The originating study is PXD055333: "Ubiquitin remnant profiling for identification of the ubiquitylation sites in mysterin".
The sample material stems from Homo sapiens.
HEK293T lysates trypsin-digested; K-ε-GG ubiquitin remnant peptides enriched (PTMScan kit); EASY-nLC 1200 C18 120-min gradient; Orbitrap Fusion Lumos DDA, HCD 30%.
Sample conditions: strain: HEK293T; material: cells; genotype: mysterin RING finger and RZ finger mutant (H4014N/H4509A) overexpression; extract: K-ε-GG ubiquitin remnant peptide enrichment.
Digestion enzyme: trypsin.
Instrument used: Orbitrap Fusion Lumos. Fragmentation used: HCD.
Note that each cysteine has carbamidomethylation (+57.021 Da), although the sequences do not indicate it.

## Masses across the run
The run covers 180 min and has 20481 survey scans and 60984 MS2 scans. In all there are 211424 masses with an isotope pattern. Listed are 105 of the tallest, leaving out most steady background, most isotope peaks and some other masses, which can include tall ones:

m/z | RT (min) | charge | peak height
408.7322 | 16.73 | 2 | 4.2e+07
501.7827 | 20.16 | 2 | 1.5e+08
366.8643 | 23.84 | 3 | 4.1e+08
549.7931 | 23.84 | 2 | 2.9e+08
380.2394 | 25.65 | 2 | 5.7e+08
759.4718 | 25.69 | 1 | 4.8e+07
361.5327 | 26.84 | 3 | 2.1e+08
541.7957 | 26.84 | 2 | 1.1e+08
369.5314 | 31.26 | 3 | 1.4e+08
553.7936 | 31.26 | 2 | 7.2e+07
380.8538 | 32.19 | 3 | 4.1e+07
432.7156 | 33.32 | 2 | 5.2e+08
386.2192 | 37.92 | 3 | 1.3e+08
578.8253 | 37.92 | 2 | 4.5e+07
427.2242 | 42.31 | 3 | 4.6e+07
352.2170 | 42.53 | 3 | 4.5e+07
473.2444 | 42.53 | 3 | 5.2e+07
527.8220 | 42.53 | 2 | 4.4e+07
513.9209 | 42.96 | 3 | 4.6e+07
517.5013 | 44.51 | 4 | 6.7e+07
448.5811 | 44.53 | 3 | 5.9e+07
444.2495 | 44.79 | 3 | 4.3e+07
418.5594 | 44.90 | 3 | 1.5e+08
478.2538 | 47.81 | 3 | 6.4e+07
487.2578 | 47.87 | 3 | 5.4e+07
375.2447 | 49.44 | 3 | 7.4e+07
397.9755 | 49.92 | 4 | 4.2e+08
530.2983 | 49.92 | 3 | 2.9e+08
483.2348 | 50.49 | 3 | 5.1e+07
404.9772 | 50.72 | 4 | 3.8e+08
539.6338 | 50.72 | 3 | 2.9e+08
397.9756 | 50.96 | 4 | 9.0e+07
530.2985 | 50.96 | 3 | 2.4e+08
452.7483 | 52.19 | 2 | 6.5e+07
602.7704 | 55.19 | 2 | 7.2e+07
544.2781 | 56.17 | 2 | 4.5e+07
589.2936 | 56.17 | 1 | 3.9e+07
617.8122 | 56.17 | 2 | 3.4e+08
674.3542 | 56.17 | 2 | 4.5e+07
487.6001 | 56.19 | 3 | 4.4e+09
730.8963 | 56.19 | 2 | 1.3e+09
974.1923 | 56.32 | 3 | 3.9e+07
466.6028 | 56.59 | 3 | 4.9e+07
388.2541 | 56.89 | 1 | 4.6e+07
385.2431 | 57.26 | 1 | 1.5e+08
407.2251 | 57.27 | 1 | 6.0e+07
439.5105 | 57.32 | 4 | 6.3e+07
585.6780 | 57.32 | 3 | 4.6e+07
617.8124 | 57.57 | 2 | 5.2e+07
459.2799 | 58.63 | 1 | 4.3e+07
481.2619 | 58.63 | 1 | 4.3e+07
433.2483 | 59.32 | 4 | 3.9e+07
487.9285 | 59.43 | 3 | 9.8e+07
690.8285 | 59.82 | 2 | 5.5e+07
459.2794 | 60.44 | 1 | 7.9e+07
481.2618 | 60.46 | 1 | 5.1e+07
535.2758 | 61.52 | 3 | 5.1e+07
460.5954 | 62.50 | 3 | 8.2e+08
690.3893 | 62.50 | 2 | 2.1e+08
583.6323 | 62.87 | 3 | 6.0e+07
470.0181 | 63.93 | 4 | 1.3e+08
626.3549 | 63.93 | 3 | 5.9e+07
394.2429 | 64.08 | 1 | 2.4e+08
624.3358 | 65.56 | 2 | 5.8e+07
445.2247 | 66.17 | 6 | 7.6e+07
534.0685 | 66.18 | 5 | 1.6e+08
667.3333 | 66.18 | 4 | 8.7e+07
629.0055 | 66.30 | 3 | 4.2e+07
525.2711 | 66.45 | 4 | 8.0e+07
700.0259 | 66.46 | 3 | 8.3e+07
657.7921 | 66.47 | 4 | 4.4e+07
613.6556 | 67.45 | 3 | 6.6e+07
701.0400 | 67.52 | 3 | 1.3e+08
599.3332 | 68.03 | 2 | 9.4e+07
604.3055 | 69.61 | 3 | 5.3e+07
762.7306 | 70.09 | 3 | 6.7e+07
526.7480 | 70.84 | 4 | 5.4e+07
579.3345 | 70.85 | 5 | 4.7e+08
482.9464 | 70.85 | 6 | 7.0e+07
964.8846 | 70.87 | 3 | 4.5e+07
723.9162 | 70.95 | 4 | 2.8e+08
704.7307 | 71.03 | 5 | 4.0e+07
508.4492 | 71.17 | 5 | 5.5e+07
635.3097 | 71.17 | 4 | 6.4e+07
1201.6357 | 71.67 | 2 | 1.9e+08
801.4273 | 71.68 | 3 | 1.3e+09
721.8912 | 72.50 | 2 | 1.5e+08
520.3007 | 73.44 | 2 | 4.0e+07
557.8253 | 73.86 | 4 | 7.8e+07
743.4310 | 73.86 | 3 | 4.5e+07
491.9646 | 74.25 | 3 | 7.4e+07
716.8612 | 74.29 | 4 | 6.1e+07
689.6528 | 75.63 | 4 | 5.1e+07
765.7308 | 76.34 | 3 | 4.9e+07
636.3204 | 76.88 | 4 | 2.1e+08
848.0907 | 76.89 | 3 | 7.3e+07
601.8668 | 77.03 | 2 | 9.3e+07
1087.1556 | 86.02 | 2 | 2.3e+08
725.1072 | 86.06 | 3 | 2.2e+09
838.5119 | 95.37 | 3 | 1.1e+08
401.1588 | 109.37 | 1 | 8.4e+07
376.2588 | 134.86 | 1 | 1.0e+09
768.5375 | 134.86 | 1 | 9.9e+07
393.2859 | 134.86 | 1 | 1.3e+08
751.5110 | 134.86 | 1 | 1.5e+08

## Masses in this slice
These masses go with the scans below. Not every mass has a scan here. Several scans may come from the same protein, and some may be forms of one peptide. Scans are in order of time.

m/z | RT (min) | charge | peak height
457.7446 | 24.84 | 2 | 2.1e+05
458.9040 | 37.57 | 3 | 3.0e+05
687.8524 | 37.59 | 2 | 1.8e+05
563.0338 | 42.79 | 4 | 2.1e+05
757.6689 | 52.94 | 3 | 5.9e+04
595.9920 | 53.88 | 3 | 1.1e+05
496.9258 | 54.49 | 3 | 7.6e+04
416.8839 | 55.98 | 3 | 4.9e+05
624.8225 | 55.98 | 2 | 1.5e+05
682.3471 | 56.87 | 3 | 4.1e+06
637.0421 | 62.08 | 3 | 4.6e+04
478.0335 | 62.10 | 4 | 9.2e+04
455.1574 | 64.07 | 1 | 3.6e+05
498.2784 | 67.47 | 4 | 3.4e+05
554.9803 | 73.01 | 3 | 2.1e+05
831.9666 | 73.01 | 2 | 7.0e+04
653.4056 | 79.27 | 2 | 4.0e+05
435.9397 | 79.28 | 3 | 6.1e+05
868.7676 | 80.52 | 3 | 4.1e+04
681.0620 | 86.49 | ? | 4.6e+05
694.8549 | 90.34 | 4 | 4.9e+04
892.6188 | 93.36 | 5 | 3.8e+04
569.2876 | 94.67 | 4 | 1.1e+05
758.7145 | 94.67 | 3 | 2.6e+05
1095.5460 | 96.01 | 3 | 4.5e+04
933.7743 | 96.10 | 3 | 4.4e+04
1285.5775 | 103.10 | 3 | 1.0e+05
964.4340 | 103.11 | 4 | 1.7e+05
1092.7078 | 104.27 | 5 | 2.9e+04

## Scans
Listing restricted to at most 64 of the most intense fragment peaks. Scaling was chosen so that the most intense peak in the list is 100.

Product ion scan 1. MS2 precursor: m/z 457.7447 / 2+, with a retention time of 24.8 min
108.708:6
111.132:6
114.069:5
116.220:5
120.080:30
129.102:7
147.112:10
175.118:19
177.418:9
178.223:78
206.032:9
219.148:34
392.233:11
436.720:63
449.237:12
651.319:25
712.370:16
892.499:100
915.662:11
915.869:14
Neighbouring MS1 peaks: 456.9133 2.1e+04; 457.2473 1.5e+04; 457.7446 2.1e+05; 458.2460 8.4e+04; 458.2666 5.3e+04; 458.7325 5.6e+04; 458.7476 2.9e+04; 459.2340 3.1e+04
What each peak is: nothing assigned
Match: no peptide assigned

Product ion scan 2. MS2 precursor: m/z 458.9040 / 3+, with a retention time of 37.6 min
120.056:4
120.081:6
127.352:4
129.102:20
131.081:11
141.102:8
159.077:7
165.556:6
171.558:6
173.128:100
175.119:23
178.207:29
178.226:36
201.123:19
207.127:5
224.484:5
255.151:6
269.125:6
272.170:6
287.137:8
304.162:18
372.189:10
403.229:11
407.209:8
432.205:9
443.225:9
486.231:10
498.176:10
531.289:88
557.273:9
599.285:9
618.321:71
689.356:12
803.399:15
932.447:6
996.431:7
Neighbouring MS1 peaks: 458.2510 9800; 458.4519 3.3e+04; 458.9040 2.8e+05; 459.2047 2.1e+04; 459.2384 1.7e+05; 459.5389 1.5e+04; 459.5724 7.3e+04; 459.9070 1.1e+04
What each peak is: 131.081 is int AS-CO, 159.077 is int AS, 173.128 is a2, 175.119 is y1, 201.123 is b2, 287.137 is y2-NH3, 304.162 is y2, 372.189 is int K[GG]E, 403.229 is y3, 443.225 is y4-NH3, 486.231 is int K[GG]EN, 531.289 is y5, 618.321 is y6, 689.356 is y7, 803.399 is y8, 932.447 is y9
Match: SIK[GG]ENASAGVER (0.99)

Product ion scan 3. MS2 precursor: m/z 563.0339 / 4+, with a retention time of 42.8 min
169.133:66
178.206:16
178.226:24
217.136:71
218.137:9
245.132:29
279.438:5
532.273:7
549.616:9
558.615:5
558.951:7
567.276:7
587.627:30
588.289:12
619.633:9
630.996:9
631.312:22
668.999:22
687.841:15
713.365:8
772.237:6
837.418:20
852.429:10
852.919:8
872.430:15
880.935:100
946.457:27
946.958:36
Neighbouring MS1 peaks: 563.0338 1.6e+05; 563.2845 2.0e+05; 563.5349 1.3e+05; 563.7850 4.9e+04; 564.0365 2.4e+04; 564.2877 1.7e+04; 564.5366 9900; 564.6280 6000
What each peak is: nothing assigned
Match: not identified

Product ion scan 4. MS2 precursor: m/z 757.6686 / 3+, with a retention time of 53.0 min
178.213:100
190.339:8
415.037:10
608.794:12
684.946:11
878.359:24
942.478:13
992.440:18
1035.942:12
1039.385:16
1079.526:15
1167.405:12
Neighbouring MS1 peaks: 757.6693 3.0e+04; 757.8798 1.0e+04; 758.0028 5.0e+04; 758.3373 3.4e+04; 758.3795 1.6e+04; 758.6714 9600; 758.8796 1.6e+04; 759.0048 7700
What each peak is: 608.794 is b10-NH3++, 878.359 is y7, 992.440 is y15++, 1035.942 is y16++
Match: LSSPSNYK[GG]LECPETDCEK (0.60)

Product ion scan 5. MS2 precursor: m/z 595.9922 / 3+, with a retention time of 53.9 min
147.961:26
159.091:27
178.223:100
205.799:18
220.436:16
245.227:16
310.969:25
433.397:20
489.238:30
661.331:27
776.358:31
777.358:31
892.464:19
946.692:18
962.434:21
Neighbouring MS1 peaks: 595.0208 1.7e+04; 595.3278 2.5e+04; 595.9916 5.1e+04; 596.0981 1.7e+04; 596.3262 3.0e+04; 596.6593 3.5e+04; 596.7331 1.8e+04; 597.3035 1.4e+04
What each peak is: 159.091 is immonium W, 489.238 is y4, 661.331 is y6, 776.358 is y7, 962.434 is y8
Match: K[GG]IKLQVWDTAGQER (0.55) / KIK[GG]LQVWDTAGQER (0.35)
The doubt is over which residue is modified.

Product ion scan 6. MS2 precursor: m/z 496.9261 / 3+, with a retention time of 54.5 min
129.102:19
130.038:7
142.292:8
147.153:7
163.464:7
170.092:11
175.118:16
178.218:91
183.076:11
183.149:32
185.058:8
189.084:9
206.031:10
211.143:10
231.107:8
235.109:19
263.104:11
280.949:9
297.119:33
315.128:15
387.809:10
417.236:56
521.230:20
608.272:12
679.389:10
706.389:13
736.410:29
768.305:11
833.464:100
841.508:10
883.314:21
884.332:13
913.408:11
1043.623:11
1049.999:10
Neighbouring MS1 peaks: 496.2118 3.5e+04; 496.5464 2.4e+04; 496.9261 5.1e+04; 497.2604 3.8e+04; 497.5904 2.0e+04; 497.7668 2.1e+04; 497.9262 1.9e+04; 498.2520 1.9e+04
What each peak is: 175.118 is y1, 183.076 is b2-H2O, 297.119 is b3-H2O, 315.128 is b3, 417.236 is y6++, 679.389 is y4, 736.410 is y5, 833.464 is y6
Match: EANMPLPGYK[GG]VR (0.90)

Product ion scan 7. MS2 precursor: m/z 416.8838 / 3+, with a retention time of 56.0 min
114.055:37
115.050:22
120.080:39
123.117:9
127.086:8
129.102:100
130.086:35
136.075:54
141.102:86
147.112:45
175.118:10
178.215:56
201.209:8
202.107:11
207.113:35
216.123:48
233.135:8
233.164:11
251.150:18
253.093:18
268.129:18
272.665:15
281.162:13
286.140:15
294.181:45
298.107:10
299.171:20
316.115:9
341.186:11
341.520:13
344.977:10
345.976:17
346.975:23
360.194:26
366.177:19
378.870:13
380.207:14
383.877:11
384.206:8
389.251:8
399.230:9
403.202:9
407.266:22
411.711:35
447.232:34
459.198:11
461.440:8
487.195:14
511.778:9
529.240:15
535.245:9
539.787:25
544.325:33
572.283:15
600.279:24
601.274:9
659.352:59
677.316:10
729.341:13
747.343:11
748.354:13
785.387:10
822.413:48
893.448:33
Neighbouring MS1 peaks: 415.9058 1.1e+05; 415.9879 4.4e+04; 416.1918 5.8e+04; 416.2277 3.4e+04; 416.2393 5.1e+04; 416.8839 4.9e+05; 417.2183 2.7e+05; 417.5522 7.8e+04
What each peak is: 114.055 is b1, 120.080 is immonium F, 129.102 is y1-H2O, 130.086 is y1-NH3, 136.075 is immonium Y, 147.112 is y1, 272.665 is y4++, 294.181 is y2, 366.177 is int DHL, 389.251 is y3-H2O, 399.230 is a3, 403.202 is y6-NH3++, 407.266 is y3, 411.711 is y6++, 447.232 is y7++, 487.195 is int AYDH, 529.240 is int YDHL, 544.325 is y4, 572.283 is b4-H2O, 659.352 is y5, 822.413 is y6, 893.448 is y7
Match: [Acetyl]-AK[GG]AYDHLFK (0.99)

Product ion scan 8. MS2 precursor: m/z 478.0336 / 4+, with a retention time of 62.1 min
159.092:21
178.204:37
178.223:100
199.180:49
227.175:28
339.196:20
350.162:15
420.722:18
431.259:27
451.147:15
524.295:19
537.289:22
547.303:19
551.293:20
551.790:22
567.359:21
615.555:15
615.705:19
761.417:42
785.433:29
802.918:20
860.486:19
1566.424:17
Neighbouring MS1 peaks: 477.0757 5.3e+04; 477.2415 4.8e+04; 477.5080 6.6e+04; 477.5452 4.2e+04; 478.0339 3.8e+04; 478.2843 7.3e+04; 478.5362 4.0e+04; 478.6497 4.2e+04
What each peak is: 199.180 is a2, 227.175 is b2, 761.417 is y7, 785.433 is y13++, 860.486 is y8
Match: IIIPEIQK[GG]VSGNVEKK (0.90)

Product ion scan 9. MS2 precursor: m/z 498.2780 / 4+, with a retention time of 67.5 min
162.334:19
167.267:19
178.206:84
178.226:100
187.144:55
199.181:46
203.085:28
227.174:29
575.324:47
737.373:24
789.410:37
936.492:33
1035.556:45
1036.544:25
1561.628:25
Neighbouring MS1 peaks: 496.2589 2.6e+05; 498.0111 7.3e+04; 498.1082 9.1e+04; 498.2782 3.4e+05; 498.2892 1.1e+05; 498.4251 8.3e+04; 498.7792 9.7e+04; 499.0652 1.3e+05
What each peak is: 199.181 is a2, 227.174 is b2, 575.324 is y4, 789.410 is y6, 936.492 is y7, 1035.556 is y8
Match: ILMAINGK[GG]VFDVTK[GG]GR (0.40)

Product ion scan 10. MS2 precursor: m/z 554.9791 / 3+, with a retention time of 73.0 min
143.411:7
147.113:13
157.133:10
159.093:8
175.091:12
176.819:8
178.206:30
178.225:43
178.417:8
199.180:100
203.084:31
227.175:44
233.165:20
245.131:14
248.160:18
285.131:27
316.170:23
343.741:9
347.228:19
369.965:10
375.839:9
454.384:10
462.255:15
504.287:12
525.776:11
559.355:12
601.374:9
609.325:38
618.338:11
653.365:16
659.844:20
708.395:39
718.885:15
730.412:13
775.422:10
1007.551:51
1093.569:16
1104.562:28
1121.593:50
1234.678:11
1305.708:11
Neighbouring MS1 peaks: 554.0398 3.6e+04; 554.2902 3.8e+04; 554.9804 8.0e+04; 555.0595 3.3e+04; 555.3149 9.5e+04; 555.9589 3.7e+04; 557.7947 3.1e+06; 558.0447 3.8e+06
What each peak is: 147.113 is y1, 175.091 is int MA-CO, 199.180 is a2, 203.084 is int MA, 227.175 is b2, 245.131 is int LM, 248.160 is y2, 316.170 is int LMA, 347.228 is y3, 462.255 is y4, 609.325 is y5, 653.365 is y11++, 708.395 is y6, 718.885 is y12++, 775.422 is y13++, 1007.551 is y8, 1104.562 is y9-NH3, 1121.593 is y9, 1234.678 is y10, 1305.708 is y11
Match: ILMAINGK[GG]VFDVTK (0.99)

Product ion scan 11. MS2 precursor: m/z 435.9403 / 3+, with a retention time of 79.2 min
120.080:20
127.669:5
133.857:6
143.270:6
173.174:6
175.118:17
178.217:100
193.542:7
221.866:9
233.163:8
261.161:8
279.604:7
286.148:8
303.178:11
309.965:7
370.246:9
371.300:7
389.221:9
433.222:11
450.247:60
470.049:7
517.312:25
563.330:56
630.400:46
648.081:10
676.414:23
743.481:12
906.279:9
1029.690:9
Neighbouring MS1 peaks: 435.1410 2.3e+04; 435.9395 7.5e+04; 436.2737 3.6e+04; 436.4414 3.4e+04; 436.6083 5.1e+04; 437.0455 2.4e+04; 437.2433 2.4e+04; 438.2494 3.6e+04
What each peak is: 120.080 is b2-H2O++, 175.118 is y1, 233.163 is int IF-CO, 261.161 is int IF, 286.148 is y2-NH3, 303.178 is y2, 370.246 is b3, 389.221 is int QIF, 433.222 is y3-NH3, 450.247 is y3, 517.312 is b4, 563.330 is y4, 630.400 is b5, 676.414 is y5, 743.481 is b6
Match: KQIFILLFQR (0.99)

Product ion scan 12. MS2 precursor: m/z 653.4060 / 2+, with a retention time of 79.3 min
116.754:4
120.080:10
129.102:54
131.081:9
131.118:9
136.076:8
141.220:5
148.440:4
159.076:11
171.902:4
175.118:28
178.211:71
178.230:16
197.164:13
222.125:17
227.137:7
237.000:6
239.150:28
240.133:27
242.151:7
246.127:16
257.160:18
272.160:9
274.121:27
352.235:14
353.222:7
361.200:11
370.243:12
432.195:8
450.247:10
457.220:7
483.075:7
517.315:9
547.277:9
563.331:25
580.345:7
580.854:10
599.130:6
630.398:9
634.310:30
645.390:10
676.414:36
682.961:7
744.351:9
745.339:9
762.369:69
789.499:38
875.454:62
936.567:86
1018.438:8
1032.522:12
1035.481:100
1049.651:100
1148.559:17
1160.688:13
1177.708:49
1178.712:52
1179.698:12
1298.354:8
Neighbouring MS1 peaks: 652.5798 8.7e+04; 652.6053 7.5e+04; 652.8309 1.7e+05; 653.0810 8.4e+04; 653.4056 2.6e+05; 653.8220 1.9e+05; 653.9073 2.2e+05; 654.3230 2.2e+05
The same neutral mass as scan 11, at another charge and at about the same time. Recurring here: that scan's b3, b4, b5, y1, y3, y4 and y5.
What each peak is: 120.080 is immonium F, 175.118 is y1, 239.150 is b2-H2O, 240.133 is b2-NH3, 242.151 is int QI, 257.160 is b2, 352.235 is b3-H2O, 353.222 is b3-NH3, 370.243 is b3, 450.247 is y3, 517.315 is b4, 563.331 is y4, 630.398 is b5, 676.414 is y5, 789.499 is y6, 936.567 is y7, 1049.651 is y8, 1160.688 is y9-NH3, 1177.708 is y9, 1178.712 is y9 iso1
Match: KQIFILLFQR (0.99)
Looks chimeric with: SAICIQSWWR [z=2] - 159.076 is b2, 272.160 is b3, 361.200 is y2, 432.195 is b4, 547.277 is y3, 634.310 is y4, 762.369 is y5, 875.454 is y6, 1035.481 is y7

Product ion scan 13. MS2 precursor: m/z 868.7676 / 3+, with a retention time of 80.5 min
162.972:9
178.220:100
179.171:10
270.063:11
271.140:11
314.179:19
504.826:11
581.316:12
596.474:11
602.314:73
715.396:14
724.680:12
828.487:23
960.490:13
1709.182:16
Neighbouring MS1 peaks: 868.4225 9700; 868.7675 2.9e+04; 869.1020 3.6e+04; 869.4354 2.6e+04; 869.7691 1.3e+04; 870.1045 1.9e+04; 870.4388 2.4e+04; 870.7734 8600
What each peak is: 314.179 is b2, 602.314 is y6, 715.396 is y7, 828.487 is y8, 960.490 is b8
Match: AK[GG]PYEGSILEADCDILIPAASEK (0.60)

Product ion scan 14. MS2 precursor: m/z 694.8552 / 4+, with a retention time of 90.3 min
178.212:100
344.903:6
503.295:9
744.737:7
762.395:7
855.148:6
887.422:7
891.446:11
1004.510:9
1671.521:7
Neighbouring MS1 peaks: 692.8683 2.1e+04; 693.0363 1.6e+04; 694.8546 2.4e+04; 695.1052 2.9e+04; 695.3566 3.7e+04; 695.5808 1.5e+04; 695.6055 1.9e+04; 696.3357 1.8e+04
What each peak is: 503.295 is y3, 762.395 is y5, 891.446 is y6, 1004.510 is y7
Match: FGSQIFIEHVADVDTLLECVNK[GG]K (0.60)

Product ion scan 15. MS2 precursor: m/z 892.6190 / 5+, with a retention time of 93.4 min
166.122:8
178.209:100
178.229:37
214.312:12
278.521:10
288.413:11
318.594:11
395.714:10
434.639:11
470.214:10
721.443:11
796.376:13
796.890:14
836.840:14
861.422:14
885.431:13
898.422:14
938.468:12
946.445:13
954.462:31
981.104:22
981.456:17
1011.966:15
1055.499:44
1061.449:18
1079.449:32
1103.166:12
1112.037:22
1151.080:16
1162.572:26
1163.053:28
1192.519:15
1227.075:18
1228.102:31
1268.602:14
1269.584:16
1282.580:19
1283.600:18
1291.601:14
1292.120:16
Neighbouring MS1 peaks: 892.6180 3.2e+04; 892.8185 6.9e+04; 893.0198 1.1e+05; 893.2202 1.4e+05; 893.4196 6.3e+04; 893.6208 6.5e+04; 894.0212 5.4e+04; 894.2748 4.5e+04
What each peak is: 796.890 is y12++, 861.422 is y13++, 954.462 is y14++, 1011.966 is y15++, 1055.499 is y16++, 1061.449 is b9-H2O, 1079.449 is b9, 1112.037 is y17++, 1162.572 is y18++, 1192.519 is b10, 1227.075 is y19++, 1282.580 is y20-NH3++
Match: EALKDEYDDLSDLTAAQQETLSDWESQFTFKYHHVGK[GG] (0.85)

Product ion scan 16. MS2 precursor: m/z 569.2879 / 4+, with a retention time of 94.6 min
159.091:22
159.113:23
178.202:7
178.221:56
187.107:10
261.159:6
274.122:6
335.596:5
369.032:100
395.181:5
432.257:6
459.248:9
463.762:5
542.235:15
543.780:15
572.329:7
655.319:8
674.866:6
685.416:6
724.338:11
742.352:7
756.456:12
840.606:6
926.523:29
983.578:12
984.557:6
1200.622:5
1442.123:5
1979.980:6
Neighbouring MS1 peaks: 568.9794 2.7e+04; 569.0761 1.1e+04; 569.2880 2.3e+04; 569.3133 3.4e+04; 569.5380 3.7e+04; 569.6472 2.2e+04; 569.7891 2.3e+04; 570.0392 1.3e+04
What each peak is: 159.091 is immonium W, 395.181 is b3-H2O, 432.257 is y4, 463.762 is y8++, 542.235 is b4, 543.780 is y9++, 655.319 is b5, 724.338 is b6-H2O, 742.352 is b6, 926.523 is y8
Match: HFQEISWFLCPFHLSVAR (0.90)
Looks chimeric with: SVVSYWNLALIFHR [z=3] - 187.107 is b2, 459.248 is y3, 572.329 is y4, 685.416 is y5, 756.456 is y6, 983.578 is y8

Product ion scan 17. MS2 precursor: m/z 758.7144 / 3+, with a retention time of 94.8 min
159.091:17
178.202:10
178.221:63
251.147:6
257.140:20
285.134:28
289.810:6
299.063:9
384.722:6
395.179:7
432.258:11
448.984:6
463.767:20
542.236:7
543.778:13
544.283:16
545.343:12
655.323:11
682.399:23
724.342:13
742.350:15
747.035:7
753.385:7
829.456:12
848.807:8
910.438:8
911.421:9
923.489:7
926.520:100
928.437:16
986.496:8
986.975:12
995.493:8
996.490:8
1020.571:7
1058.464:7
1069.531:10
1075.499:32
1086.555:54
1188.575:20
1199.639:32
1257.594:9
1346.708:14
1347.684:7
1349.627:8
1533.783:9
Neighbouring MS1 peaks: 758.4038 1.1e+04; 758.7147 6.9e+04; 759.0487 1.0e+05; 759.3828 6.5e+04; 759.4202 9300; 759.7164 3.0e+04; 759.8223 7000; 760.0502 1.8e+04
The same neutral mass as scan 16, at another charge and at about the same time. Shared peaks include that scan's b4, b5, b6, y4, y8, y8++ and y9++.
What each peak is: 159.091 is immonium W, 257.140 is a2, 285.134 is b2, 395.179 is b3-H2O, 432.258 is y4, 463.767 is y8++, 542.236 is b4, 543.778 is y9++, 544.283 is y9++ iso1, 545.343 is y5, 655.323 is b5, 682.399 is y6, 724.342 is b6-H2O, 742.350 is b6, 829.456 is y7, 910.438 is b7-H2O, 911.421 is b7-NH3, 926.520 is y8, 928.437 is b7, 986.496 is y16-H2O++, 986.975 is y16-NH3++, 995.493 is y16++, 1058.464 is b8-NH3, 1069.531 is y9-NH3, 1075.499 is b8, 1086.555 is y9, 1188.575 is b9, 1199.639 is y10, 1346.708 is y11
Match: HFQEISWFLCPFHLSVAR (0.99)

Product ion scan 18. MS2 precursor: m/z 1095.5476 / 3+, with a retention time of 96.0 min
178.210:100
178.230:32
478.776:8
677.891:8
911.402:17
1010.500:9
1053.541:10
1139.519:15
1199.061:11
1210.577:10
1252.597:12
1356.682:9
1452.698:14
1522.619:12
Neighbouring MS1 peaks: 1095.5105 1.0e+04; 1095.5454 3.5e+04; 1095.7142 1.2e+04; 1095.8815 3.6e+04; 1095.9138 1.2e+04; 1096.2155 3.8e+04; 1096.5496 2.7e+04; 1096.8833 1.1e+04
What each peak is: 911.402 is y9, 1053.541 is y20++, 1139.519 is y11, 1252.597 is y12, 1452.698 is y14
Match: ELFSNLQEFAGPSGK[GG]LSLLEVGCGTGANFK (0.60)

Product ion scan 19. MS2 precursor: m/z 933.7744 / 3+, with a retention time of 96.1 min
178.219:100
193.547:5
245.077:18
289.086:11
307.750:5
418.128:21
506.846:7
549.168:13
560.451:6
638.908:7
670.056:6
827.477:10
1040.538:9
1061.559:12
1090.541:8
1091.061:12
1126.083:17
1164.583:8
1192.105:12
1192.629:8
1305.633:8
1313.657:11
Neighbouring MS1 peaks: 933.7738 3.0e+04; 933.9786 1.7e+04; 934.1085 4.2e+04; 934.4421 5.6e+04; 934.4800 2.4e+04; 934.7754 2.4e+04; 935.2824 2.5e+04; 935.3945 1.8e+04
What each peak is: 289.086 is b2, 418.128 is b3, 549.168 is b4, 1090.541 is y18++, 1126.083 is y19++, 1164.583 is y9, 1313.657 is y22++
Match: [Acetyl]-MDEMATTQISKDELDELK[GG]EAFAK (0.75) / [Acetyl]-MDEMATTQISK[GG]DELDELKEAFAK (0.10)
The doubt is over which residue is modified.

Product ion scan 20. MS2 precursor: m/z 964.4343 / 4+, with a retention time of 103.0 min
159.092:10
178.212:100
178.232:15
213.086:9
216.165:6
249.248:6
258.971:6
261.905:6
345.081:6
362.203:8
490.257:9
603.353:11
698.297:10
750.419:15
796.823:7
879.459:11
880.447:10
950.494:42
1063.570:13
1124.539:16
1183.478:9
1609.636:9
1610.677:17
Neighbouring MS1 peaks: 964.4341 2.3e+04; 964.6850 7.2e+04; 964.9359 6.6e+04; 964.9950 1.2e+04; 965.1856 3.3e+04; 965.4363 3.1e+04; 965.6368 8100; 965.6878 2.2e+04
What each peak is: 159.092 is immonium W, 213.086 is int PD, 362.203 is y3, 490.257 is y4, 603.353 is y5, 698.297 is int PEENLD, 750.419 is y6, 796.823 is b12-NH3++, 879.459 is y7, 880.447 is y15-NH3++, 950.494 is y8, 1063.570 is y9, 1609.636 is b12
Match: WK[GG]GFSDEDNTWEPEENLDCPDLIAEFLQSQK (0.90)

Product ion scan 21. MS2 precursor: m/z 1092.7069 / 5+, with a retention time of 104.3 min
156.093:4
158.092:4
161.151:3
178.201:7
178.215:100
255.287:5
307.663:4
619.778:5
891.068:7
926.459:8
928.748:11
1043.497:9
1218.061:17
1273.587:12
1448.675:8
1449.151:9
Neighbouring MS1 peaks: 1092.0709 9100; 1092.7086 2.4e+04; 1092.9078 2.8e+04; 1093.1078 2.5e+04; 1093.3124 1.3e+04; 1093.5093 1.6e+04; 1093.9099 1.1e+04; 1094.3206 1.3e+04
What each peak is: nothing assigned
Match: none found

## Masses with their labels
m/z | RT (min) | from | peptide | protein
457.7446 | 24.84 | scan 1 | unassigned | -
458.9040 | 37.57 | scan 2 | SIK[GG]ENASAGVER | RAB13
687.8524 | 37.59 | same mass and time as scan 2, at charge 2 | SIK[GG]ENASAGVER | RAB13
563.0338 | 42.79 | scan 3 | unassigned | -
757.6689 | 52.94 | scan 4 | LSSPSNYK[GG]LECPETDCEK (uncertain) | IFIT5, if the peptide is right
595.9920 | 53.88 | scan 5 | K[GG]IKLQVWDTAGQER (site uncertain) | RAB13
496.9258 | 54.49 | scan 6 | EANMPLPGYK[GG]VR | PLS3
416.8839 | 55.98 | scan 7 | [Acetyl]-AK[GG]AYDHLFK | RAB13
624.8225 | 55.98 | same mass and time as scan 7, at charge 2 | [Acetyl]-AK[GG]AYDHLFK | RAB13
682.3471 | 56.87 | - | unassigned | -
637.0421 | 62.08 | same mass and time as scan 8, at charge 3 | IIIPEIQK[GG]VSGNVEKK | CSE1L
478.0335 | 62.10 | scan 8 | IIIPEIQK[GG]VSGNVEKK | CSE1L
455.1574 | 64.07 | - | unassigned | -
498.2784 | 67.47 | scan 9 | ILMAINGK[GG]VFDVTK[GG]GR (only a guess) | PGRMC1, if the peptide is right
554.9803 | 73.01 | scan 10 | ILMAINGK[GG]VFDVTK | PGRMC1
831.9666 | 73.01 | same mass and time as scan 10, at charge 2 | ILMAINGK[GG]VFDVTK | PGRMC1
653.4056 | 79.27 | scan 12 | KQIFILLFQR | CSE1L
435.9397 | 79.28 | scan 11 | KQIFILLFQR | CSE1L
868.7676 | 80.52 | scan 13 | AK[GG]PYEGSILEADCDILIPAASEK (uncertain) | GLUD1, if the peptide is right
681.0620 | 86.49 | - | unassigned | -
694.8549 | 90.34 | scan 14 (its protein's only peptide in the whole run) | FGSQIFIEHVADVDTLLECVNK[GG]K (uncertain) | XRCC3, if the peptide is right (rests on one peptide)
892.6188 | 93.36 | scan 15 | EALKDEYDDLSDLTAAQQETLSDWESQFTFKYHHVGK[GG] | PGRMC1
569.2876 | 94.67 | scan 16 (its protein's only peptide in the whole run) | HFQEISWFLCPFHLSVAR | RPL7L1 (rests on one peptide)
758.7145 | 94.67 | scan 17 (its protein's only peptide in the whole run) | HFQEISWFLCPFHLSVAR | RPL7L1 (rests on one peptide)
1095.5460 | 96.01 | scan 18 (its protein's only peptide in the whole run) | ELFSNLQEFAGPSGK[GG]LSLLEVGCGTGANFK (uncertain) | TMT1A, if the peptide is right (rests on one peptide)
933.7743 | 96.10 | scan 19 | [Acetyl]-MDEMATTQISKDELDELK[GG]EAFAK (site uncertain) | PLS3
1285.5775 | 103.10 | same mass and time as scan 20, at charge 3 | WK[GG]GFSDEDNTWEPEENLDCPDLIAEFLQSQK | CBX1
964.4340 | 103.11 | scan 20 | WK[GG]GFSDEDNTWEPEENLDCPDLIAEFLQSQK | CBX1
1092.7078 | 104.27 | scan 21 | unassigned | -

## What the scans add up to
- Scans 2, 5 and 7: 3 peptides of Ras-related protein Rab-13 (RAB13, P51153). These scans cover residues 2-10, 56-69 and 105-116 of its 203 residues.
- Scans 6 and 19: 2 peptides of Plastin-3 (PLS3, P13797). These scans cover residues 1-23 and 43-54 of its 630 residues.
- Scans 8, 11 and 12: 2 peptides of Exportin-2 (CSE1L, P55060). These scans cover residues 768-777 and 825-840 of its 971 residues.
- Scans 10 and 15: 2 peptides of Membrane-associated progesterone receptor component 1 (PGRMC1, O00264). These scans cover residues 89-102 and 133-169 of its 195 residues. Scan 9 may belong here too.